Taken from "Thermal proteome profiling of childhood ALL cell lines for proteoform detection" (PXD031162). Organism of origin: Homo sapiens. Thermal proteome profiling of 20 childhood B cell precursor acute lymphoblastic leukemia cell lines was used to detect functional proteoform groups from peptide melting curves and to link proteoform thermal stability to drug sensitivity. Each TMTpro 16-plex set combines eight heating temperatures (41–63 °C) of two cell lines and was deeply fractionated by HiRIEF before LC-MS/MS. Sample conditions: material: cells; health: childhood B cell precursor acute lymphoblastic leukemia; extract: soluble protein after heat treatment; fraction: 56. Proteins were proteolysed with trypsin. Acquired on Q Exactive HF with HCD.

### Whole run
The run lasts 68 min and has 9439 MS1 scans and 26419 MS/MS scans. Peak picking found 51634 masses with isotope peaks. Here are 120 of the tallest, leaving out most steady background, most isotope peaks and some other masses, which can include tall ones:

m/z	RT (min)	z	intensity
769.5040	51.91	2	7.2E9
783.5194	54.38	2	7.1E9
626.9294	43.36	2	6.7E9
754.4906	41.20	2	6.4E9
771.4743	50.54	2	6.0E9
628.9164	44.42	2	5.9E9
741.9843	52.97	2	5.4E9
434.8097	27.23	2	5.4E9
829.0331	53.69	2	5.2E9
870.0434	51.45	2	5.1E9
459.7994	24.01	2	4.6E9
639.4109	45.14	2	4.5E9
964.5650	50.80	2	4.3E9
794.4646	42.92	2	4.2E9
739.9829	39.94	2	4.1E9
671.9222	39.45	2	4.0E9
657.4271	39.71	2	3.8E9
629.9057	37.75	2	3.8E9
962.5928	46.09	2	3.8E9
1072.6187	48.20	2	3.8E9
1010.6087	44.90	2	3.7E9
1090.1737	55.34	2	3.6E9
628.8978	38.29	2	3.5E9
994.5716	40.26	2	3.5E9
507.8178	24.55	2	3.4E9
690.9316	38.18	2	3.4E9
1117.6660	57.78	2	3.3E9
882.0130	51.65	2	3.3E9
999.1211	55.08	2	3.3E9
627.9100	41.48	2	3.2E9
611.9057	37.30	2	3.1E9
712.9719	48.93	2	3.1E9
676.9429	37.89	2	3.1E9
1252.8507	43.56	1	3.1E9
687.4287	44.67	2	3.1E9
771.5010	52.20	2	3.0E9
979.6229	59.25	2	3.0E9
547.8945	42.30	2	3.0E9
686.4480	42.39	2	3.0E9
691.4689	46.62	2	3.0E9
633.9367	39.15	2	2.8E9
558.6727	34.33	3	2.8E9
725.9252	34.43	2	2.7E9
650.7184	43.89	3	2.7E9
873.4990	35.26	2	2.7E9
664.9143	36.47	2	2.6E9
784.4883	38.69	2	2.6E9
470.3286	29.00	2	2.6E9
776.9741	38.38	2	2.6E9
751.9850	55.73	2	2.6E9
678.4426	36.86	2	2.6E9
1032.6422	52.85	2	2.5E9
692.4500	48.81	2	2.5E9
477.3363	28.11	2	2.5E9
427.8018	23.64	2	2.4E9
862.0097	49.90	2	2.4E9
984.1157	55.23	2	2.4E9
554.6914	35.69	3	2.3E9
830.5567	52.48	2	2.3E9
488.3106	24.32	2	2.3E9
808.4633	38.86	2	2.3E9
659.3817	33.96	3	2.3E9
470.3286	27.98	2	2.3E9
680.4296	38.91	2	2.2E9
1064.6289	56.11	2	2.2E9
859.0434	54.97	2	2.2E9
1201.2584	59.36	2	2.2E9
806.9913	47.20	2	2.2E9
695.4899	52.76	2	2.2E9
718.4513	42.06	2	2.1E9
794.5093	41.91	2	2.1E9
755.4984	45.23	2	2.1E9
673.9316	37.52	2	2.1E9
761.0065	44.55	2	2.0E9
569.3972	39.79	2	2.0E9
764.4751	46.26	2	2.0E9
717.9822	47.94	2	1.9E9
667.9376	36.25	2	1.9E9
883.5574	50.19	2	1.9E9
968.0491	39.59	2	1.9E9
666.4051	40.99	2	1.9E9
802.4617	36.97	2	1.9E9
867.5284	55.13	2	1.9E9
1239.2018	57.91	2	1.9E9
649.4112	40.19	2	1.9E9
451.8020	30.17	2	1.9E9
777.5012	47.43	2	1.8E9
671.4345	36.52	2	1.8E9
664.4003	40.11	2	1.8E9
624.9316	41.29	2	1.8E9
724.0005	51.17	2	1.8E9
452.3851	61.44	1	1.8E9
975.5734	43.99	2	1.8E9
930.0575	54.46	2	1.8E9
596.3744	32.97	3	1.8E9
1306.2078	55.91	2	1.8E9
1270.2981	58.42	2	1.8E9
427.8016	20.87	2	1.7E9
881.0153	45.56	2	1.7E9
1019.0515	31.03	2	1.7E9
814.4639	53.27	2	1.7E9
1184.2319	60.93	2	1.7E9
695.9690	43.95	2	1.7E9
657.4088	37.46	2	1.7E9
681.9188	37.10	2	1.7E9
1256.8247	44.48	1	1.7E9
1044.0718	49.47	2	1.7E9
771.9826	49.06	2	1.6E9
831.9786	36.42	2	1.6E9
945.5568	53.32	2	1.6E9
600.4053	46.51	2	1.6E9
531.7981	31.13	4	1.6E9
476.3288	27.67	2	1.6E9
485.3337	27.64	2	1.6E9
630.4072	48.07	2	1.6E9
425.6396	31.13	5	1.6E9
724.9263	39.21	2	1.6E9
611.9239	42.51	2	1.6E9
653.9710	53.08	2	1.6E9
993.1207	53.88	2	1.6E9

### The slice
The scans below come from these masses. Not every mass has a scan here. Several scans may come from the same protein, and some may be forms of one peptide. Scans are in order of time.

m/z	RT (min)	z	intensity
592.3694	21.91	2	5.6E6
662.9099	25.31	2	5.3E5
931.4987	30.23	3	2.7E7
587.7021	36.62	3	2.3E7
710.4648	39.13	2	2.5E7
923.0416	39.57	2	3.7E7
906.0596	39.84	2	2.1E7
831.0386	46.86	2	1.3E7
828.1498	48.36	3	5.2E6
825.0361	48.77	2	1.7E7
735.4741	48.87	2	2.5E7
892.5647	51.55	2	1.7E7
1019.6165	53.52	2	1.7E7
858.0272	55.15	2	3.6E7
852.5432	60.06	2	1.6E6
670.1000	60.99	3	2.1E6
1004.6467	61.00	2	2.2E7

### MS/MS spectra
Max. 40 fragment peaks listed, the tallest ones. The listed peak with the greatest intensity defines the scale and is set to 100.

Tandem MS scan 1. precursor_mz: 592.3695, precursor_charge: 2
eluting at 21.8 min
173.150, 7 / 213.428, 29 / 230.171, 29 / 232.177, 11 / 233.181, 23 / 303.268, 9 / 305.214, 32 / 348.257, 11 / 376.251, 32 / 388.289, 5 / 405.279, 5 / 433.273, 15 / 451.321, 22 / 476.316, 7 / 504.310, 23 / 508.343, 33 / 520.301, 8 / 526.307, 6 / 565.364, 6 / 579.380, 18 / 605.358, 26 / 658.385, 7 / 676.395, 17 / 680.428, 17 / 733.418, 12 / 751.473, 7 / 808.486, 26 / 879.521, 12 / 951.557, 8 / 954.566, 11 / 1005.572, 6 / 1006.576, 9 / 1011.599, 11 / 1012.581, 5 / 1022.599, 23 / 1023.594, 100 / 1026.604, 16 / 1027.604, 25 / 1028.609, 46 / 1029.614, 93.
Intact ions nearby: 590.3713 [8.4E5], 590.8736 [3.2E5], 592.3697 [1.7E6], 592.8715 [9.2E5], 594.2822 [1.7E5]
Leading candidate: (tmtpro)-AGATAGK(tmtpro)
How sure: firm, 99%
Explained peaks: y2+ = 508.343, whole tag = 305.214, b1+ = 376.251, y6+ = 808.486, b4+ = 605.358, b3+ = 504.310, y1+ = 451.321, y3+ = 579.380, b5+ = 676.395, y4+ = 680.428, b2+ = 433.273, b6+ = 733.418, a1+ = 348.257, a3+ = 476.316, b5-H2O+ = 658.385, a2+ = 405.279

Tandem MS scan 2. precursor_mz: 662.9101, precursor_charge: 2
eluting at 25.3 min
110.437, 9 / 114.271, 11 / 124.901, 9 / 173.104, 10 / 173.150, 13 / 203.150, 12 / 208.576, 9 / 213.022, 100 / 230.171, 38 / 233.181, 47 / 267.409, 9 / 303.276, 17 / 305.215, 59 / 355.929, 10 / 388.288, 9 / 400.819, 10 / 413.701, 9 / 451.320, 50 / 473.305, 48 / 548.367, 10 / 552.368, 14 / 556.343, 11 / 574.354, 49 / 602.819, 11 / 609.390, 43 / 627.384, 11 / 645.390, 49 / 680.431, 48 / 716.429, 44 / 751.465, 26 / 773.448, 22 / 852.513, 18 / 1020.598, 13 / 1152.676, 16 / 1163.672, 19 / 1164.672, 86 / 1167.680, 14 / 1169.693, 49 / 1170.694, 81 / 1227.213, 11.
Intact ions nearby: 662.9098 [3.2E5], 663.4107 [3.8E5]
Leading candidate: (tmtpro)-PATAAGTK(tmtpro)
How sure: firm, 99%
Explained peaks: whole tag = 305.215, y1+ = 451.320, b4+ = 645.390, b3+ = 574.354, y4+ = 680.431, b2+ = 473.305, b5+ = 716.429, y3+ = 609.390, y5+ = 751.465, b6+ = 773.448, y6+ = 852.513, y2+ = 552.368, b3-H2O+ = 556.343, b4-H2O+ = 627.384

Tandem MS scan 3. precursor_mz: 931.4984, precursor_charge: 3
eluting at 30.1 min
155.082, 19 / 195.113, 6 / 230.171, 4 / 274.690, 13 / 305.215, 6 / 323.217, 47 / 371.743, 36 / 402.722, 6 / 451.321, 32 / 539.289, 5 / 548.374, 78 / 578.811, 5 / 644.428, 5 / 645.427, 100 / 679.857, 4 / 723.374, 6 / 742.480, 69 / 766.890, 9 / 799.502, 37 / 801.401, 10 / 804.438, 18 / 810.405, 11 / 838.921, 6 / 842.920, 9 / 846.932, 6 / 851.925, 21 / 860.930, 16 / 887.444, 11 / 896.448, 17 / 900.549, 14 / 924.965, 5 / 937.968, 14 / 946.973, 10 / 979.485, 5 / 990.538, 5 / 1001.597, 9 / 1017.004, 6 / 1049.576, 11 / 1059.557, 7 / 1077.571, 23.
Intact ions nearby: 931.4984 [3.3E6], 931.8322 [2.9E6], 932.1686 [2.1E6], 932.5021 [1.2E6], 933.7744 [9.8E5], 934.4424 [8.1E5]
Leading candidate: (tmtpro)-MRPDVSSPPSSSSTATTGPPPK(tmtpro)
How sure: firm, 99%
Explained peaks: y3+ = 645.427, y2+ = 548.374, y4+ = 742.480, y3++ = 323.217, y5+ = 799.502, y4++ = 371.743, y1+ = 451.321, b7+ = 1077.571, b14-H2O++ = 851.925, internal-GP = 155.082, b4+ = 804.438, b15++ = 896.448, b14++ = 860.930, b16-H2O++ = 937.968, y6+ = 900.549, y2++ = 274.690, b13++ = 810.405, b15-H2O++ = 887.444, a7+ = 1049.576, b13-H2O++ = 801.401, b16++ = 946.973, y7+ = 1001.597, b12++ = 766.890, b7-H2O+ = 1059.557, internal-PP = 195.113, b18-H2O++ = 1017.004, whole tag = 305.215, b4++ = 402.722, b11++ = 723.374, b8-H2O++ = 578.811, b6+ = 990.538, b7++ = 539.289, b10++ = 679.857

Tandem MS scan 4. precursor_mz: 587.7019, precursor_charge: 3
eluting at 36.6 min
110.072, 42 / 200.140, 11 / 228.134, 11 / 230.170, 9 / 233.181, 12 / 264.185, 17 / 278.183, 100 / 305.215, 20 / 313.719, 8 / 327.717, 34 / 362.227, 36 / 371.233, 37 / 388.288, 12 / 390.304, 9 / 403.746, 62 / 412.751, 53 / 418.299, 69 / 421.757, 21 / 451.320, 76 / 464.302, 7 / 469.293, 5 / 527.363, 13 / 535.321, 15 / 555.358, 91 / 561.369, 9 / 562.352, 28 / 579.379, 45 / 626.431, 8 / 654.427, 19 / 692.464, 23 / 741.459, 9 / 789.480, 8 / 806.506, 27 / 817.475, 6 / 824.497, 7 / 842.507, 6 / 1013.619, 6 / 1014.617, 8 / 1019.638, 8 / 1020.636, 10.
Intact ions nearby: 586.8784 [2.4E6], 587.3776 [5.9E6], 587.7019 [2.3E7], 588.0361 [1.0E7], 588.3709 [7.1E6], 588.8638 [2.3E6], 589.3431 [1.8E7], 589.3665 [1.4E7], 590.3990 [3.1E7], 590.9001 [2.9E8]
Leading candidate: (tmtpro)-LHVSTINLQK(tmtpro)
How sure: firm, 99%
Explained peaks: b2++ = 278.183, b2+ = 555.358, y1+ = 451.320, b1+ = 418.299, b5-H2O++ = 412.751, y2+ = 579.379, Imm-H = 110.072, b4++ = 371.233, b4-H2O++ = 362.227, b3++ = 327.717, y2-NH3+ = 562.352, y4+ = 806.506, y3+ = 692.464, b5++ = 421.757, whole tag = 305.215, b3+ = 654.427, b7++ = 535.321, a2+ = 527.363, internal-IN = 228.134, internal-IN-CO = 200.140, y6+ = 1020.636, b4+ = 741.459, y2-H2O+ = 561.369, a1+ = 390.304, y4-NH3+ = 789.480, a3+ = 626.431, b5-H2O+ = 824.497, b5+ = 842.507, b6-H2O++ = 469.293

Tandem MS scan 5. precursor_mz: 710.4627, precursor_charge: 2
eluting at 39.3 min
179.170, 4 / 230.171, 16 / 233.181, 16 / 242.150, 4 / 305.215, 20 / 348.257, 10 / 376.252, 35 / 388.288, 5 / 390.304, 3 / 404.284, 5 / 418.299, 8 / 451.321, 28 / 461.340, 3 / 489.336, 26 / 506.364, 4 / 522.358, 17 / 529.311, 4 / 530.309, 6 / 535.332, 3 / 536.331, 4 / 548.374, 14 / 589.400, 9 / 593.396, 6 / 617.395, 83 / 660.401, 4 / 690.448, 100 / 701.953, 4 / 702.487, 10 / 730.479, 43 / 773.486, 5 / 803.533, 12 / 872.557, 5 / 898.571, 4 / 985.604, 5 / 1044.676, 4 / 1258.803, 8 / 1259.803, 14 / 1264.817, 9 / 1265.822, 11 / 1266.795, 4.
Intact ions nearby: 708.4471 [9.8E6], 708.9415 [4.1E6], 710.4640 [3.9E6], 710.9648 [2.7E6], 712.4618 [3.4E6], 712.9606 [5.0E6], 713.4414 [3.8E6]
Leading candidate: (tmtpro)-ALQIPAAK(tmtpro)
How sure: firm, 99%
Explained peaks: y4+ = 690.448, b3+ = 617.395, b4+ = 730.479, b1+ = 376.252, y1+ = 451.321, b2+ = 489.336, whole tag = 305.215, y2+ = 522.358, y5+ = 803.533, a1+ = 348.257, a4+ = 702.487, a3+ = 589.400, y3+ = 593.396, y7+ = 1044.676, b6+ = 898.571, p-NH3++ = 701.953, internal-LQ = 242.150, a2+ = 461.340

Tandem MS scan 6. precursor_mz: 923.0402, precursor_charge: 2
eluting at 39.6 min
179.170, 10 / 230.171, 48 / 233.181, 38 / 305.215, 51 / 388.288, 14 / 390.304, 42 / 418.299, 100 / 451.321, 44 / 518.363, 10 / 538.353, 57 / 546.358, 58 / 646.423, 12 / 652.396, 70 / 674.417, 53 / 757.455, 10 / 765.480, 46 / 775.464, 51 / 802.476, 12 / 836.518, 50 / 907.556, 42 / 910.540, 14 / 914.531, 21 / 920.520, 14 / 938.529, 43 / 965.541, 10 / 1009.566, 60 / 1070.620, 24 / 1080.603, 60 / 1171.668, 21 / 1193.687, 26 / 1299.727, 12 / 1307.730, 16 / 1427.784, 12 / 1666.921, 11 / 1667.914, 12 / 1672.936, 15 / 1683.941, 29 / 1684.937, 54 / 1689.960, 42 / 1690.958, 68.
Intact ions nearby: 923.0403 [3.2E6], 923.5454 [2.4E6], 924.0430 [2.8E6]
Leading candidate: (tmtpro)-LQQTYAALNSK(tmtpro)
How sure: firm, 99%
Explained peaks: b1+ = 418.299, y3+ = 652.396, b6+ = 1009.566, b7+ = 1080.603, b2+ = 546.358, y2+ = 538.353, b3+ = 674.417, b4+ = 775.464, whole tag = 305.215, y5+ = 836.518, y4+ = 765.480, y1+ = 451.321, b5+ = 938.529, y6+ = 907.556, a1+ = 390.304, b8+ = 1193.687, y7+ = 1070.620, y8+ = 1171.668, p-NH3++ = 914.531, b9+ = 1307.730, b5-H2O+ = 920.520, y10+ = 1427.784, y9+ = 1299.727, a3+ = 646.423, b4-H2O+ = 757.455, a2+ = 518.363

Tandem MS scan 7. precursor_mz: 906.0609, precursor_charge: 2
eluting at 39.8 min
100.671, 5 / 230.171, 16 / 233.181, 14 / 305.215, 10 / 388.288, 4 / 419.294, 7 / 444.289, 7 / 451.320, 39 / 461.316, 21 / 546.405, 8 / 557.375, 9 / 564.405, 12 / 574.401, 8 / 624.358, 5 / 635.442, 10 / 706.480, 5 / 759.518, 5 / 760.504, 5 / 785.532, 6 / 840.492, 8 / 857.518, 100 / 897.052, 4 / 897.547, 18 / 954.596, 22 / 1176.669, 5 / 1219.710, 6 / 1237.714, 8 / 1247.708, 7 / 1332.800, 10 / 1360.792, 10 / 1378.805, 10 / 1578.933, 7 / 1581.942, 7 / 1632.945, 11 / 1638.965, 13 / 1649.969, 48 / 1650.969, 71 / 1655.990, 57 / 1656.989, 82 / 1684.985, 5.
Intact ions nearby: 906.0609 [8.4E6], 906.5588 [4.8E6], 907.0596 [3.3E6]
Leading candidate: (tmtpro)-RIPADTFAALK(tmtpro)
How sure: firm, 99%
Explained peaks: b5+ = 857.518, y1+ = 451.320, y6+ = 954.596, b1+ = 461.316, p-NH3++ = 897.547, y2+ = 564.405, a10+ = 1332.800, y3+ = 635.442, b10+ = 1360.792, whole tag = 305.215, b2-NH3+ = 557.375, y9+ = 1237.714, a2+ = 546.405, b5-NH3+ = 840.492, b2+ = 574.401, b9+ = 1247.708, y9-H2O+ = 1219.710, b9++ = 624.358, y4+ = 706.480, b8+ = 1176.669, p-H2O++ = 897.052

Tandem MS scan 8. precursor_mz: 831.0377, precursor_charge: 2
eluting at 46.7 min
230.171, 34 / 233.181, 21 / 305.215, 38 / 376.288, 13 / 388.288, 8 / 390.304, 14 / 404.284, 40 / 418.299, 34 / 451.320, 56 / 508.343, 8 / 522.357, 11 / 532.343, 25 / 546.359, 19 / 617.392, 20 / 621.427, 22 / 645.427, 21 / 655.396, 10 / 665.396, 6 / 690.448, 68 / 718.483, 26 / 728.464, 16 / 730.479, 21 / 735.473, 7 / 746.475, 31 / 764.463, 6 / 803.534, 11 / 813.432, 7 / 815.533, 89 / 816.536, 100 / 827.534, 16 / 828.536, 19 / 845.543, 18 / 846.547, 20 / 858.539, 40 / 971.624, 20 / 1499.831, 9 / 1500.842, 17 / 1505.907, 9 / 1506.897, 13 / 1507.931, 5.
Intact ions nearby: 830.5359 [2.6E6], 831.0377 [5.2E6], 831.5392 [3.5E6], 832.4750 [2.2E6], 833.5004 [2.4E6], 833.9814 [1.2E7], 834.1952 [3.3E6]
Against scan 5, this peptide measures about 241.15 Da heavier. Shared peaks include scan 5's y1+, y2+, y4+ and y5+. Moved by the same mass: that scan's b1+ to 617.392 (b3+ here), b2+ to 730.479 (b4+ here), b3+ to 858.539 (b5+ here), b4+ to 971.624 (b6+ here).
Leading candidate: (tmtpro)-LQALQIPAAK(tmtpro)
How sure: firm, 99%
Explained peaks: y4+ = 690.448, y1+ = 451.320, b5+ = 858.539, whole tag = 305.215, b1+ = 418.299, b4+ = 730.479, b6+ = 971.624, b3+ = 617.392, b2+ = 546.359, a1+ = 390.304, y5+ = 803.534, y2+ = 522.357

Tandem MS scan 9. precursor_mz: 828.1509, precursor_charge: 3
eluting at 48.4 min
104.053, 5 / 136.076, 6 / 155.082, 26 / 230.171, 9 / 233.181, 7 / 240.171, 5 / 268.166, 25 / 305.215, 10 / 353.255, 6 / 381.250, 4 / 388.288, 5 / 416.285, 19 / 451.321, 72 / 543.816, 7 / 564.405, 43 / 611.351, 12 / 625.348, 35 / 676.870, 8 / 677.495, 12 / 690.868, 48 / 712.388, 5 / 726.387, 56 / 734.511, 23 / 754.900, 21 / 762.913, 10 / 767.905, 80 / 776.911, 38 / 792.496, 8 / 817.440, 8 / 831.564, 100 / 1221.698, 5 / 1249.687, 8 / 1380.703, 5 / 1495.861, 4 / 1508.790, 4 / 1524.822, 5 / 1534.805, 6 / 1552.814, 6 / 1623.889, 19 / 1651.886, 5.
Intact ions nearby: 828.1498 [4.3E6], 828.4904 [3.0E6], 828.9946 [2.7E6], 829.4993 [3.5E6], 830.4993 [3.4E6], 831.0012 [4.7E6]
Leading candidate: (tmtpro)-ARPGEITGYMATVPGLLK(tmtpro)
How sure: firm, 99%
Explained peaks: y5+ = 831.564, b12-H2O++ = 767.905, y1+ = 451.321, b11++ = 726.387, b10++ = 690.868, y2+ = 564.405, b12++ = 776.911, b9++ = 625.348, internal-PG = 155.082, internal-PGL = 268.166, y4+ = 734.511, a13+ = 1623.889, y5++ = 416.285, y3+ = 677.495, whole tag = 305.215, b13-H2O++ = 817.440, b9+ = 1249.687, b8++ = 543.816, b12+ = 1552.814, b12-H2O+ = 1534.805, Imm-Y = 136.076, a12+ = 1524.822, b13+ = 1651.886, a9+ = 1221.698, Imm-M = 104.053, internal-PGLL = 381.250

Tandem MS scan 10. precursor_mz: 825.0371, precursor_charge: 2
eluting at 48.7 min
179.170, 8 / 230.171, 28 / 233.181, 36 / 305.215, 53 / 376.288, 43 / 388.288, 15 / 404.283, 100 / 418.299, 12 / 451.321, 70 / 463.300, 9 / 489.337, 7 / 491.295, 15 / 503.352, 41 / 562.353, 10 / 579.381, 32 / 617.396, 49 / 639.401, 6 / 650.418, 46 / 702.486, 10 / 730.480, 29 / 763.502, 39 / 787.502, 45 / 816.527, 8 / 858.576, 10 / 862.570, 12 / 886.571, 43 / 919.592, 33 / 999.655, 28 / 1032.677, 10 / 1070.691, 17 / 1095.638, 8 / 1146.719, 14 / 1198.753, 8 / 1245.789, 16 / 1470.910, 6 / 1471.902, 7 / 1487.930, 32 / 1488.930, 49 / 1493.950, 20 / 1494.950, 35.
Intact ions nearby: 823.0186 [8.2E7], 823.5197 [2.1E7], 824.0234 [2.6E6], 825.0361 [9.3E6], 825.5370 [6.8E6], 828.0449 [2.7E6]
Leading candidate: (tmtpro)-VVNLGVLAQK(tmtpro)
How sure: firm, 99%
Explained peaks: b1+ = 404.283, y1+ = 451.321, whole tag = 305.215, b3+ = 617.396, y3+ = 650.418, b5+ = 787.502, b6+ = 886.571, a1+ = 376.288, b2+ = 503.352, y4+ = 763.502, y6+ = 919.592, y2+ = 579.381, b4+ = 730.480, b7+ = 999.655, b8+ = 1070.691, y9+ = 1245.789, y8+ = 1146.719, y5+ = 862.570, y2-NH3+ = 562.353, a4+ = 702.486, y7+ = 1032.677, a6+ = 858.576, p-NH3++ = 816.527, b9+ = 1198.753

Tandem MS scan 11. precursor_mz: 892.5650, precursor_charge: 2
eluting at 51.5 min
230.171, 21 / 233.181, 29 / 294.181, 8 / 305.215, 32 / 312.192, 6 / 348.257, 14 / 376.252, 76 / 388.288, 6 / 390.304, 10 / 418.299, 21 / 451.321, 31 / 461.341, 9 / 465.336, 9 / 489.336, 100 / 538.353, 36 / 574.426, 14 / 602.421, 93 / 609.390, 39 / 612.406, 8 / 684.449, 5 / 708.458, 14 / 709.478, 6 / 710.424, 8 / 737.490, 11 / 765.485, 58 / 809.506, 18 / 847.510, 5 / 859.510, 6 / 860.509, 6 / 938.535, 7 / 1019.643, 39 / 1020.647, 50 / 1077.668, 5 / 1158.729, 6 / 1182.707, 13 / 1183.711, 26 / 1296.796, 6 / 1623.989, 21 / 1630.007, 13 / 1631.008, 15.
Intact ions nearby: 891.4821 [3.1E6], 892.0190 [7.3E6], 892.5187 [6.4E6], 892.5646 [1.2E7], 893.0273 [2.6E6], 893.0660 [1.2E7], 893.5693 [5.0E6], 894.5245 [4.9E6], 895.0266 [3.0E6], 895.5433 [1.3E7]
Leading candidate: (tmtpro)-ALIYPLTVASK(tmtpro)
How sure: firm, 99%
Explained peaks: b2+ = 489.336, b3+ = 602.421, b1+ = 376.252, b4+ = 765.485, y3+ = 609.390, y7+ = 1019.643, y2+ = 538.353, whole tag = 305.215, y1+ = 451.321, y5+ = 809.506, a1+ = 348.257, a3+ = 574.426, y4+ = 708.458, y8+ = 1182.707, a4+ = 737.490, a2+ = 461.341, internal-PLT-H2O = 294.181, internal-PLT = 312.192

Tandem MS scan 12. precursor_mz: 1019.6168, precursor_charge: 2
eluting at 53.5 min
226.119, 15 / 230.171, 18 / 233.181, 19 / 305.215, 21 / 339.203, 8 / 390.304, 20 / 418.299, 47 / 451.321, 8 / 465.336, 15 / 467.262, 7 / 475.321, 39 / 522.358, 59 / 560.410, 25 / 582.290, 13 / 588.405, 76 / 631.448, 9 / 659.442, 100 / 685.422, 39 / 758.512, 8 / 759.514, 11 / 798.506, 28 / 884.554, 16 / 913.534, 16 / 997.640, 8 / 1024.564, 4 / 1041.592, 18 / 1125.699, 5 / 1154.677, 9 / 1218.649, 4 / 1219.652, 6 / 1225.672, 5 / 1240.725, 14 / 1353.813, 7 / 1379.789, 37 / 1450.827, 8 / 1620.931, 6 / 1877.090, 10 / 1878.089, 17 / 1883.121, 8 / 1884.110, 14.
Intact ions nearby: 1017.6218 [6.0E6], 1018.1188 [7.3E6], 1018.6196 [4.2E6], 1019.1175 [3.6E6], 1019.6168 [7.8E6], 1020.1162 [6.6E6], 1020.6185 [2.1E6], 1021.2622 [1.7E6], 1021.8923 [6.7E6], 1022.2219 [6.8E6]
Leading candidate: no confident match

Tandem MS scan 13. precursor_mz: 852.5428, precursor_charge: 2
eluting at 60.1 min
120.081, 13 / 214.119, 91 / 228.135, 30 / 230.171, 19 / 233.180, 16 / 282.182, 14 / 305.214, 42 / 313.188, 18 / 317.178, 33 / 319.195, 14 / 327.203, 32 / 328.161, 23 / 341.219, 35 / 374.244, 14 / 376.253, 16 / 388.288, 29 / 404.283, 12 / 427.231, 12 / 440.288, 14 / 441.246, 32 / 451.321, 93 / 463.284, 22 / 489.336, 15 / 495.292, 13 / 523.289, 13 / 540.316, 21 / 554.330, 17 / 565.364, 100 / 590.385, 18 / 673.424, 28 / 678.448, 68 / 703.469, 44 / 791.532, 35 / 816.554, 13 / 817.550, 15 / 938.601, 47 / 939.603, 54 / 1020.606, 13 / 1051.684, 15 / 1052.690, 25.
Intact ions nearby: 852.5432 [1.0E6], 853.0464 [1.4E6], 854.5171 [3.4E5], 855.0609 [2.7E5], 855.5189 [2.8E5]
Leading candidate: VNVNLLIFLLNK(tmtpro)
How sure: firm, 99%
Explained peaks: y2+ = 565.364, y1+ = 451.321, b2+ = 214.119, y3+ = 678.448, y5+ 13C = 939.603, y5+ = 938.601, whole tag = 305.214, y4+ = 791.532, internal-NLL = 341.219, internal-VNL = 327.203, internal-NVNL = 441.246, internal-NL = 228.135, internal-NVN = 328.161, b5+ = 540.316, b3+ = 313.188, y6+ = 1051.684, internal-LIF = 374.244, internal-VNLL = 440.288, Imm-F = 120.081, b5-NH3+ = 523.289, b4+ = 427.231

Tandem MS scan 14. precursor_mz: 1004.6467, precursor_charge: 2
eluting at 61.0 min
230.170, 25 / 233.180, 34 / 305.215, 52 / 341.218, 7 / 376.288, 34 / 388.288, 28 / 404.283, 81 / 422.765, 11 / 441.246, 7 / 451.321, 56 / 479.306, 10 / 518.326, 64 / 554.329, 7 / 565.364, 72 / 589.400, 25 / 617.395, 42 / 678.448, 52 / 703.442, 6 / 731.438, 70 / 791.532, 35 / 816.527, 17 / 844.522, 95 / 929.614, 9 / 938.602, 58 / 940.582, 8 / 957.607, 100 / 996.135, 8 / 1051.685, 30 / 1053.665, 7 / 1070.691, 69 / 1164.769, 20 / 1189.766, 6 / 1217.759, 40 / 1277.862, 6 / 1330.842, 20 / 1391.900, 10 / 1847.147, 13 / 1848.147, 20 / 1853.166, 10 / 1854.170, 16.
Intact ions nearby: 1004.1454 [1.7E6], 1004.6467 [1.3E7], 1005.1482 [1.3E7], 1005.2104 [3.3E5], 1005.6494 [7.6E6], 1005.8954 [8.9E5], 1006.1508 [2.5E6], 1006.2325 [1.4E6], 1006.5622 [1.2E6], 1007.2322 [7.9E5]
Relative to scan 13, this peptide measures about 304.21 Da heavier. Shared peaks include scan 13's y1+, y2+, y3+, y4+, y5+ and y6+. Shifted by that mass: scan 13's b2+ to 518.326, b3+ to 617.395, b4+ to 731.438, b5+ to 844.522.
Leading candidate: (tmtpro)-VNVNLLIFLLNK(tmtpro)
How sure: firm, 99%
Explained peaks: b6+ = 957.607, b5+ = 844.522, b1+ = 404.283, y2+ = 565.364, b4+ = 731.438, b7+ = 1070.691, b2+ = 518.326, y5+ = 938.602, y1+ = 451.321, whole tag = 305.215, y3+ = 678.448, b3+ = 617.395, b8+ = 1217.759, y4+ = 791.532, a1+ = 376.288, y6+ = 1051.685, a3+ = 589.400, y7+ = 1164.769, b9+ = 1330.842, a5+ = 816.527, y9+ = 1391.900, a6+ = 929.614, p-NH3++ = 996.135, b6-NH3+ = 940.582, b7-NH3+ = 1053.665, internal-NVNL = 441.246, internal-NLL = 341.218, a4+ = 703.442, y8+ = 1277.862, a8+ = 1189.766

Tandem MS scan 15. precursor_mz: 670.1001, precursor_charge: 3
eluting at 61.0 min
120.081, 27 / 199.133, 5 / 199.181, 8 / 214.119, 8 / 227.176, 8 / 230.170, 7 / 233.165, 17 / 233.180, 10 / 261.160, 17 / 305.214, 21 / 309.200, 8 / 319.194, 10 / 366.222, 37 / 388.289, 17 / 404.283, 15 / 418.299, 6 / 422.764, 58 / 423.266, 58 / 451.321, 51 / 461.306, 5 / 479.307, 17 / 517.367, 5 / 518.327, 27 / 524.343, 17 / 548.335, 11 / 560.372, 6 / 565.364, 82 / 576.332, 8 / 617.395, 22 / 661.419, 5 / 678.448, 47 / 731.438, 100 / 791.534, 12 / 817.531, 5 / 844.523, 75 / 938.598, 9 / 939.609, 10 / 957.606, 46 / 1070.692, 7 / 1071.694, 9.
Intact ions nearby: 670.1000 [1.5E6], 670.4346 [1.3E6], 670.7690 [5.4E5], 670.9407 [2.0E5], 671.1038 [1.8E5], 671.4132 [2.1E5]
Same neutral mass as scan 14, in a different charge state and at about the same time. Recurring here: that scan's b5+, b6+, b7+, y1+, y2+, y3+, y4+ and y5+.
Leading candidate: (tmtpro)-VNVNLLIFLLNK(tmtpro)
How sure: firm, 99%
Explained peaks: b4+ = 731.438, y2+ = 565.364, b5+ = 844.523, y1+ = 451.321, y3+ = 678.448, b6+ = 957.606, Imm-F = 120.081, b2+ = 518.327, b3+ = 617.395, whole tag = 305.214, internal-IF = 261.160, internal-IF-CO = 233.165, b1+ = 404.283, y4+ = 791.534, y2-NH3+ = 548.335, y5+ 13C = 939.609, y5+ = 938.598, b7+ 13C = 1071.694, internal-LL-CO = 199.181, internal-LL = 227.176, internal-NV = 214.119, b7+ = 1070.692, y3-NH3+ = 661.419

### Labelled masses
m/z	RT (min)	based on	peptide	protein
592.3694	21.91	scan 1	(tmtpro)-AGATAGK(tmtpro)	H1-3
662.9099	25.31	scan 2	(tmtpro)-PATAAGTK(tmtpro)	H1-3
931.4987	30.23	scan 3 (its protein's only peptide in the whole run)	(tmtpro)-MRPDVSSPPSSSSTATTGPPPK(tmtpro)	NR3C1 (rests on one peptide)
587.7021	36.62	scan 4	(tmtpro)-LHVSTINLQK(tmtpro)	MTOR
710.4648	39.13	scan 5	(tmtpro)-ALQIPAAK(tmtpro)	IQGAP1
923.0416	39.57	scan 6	(tmtpro)-LQQTYAALNSK(tmtpro)	IQGAP1
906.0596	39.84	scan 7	(tmtpro)-RIPADTFAALK(tmtpro)	IQGAP1
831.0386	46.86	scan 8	(tmtpro)-LQALQIPAAK(tmtpro)	IQGAP1
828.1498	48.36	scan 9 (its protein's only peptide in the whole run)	(tmtpro)-ARPGEITGYMATVPGLLK(tmtpro)	MYADM (rests on one peptide)
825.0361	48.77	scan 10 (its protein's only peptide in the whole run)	(tmtpro)-VVNLGVLAQK(tmtpro)	WDR36 (rests on one peptide)
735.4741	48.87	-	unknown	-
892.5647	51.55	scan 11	(tmtpro)-ALIYPLTVASK(tmtpro)	MTOR
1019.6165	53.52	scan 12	unknown	-
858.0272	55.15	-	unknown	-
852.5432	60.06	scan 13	VNVNLLIFLLNK(tmtpro)	IQGAP1 (or a close relative)
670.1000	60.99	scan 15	(tmtpro)-VNVNLLIFLLNK(tmtpro)	IQGAP1 (or a close relative)
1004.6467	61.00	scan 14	(tmtpro)-VNVNLLIFLLNK(tmtpro)	IQGAP1 (or a close relative)

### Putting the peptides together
- Scans 1 and 2: 2 peptides of Histone H1.3 (H1-3, P16402). These scans cover residues 27-33 and 162-169 of its 221 residues.
- Scans 4 and 11: 2 peptides of Serine/threonine-protein kinase mTOR (MTOR, P42345). These scans cover residues 1258-1267 and 1971-1981 of its 2549 residues.
- Scans 5, 6, 7, 8, 13, 14 and 15: 5 peptides of Ras GTPase-activating-like protein IQGAP1 (IQGAP1, P46940). These scans cover residues 231-241, 558-567, 1506-1516 and 1641-1652 of its 1657 residues. 1 of the peptides could also come from a close relative.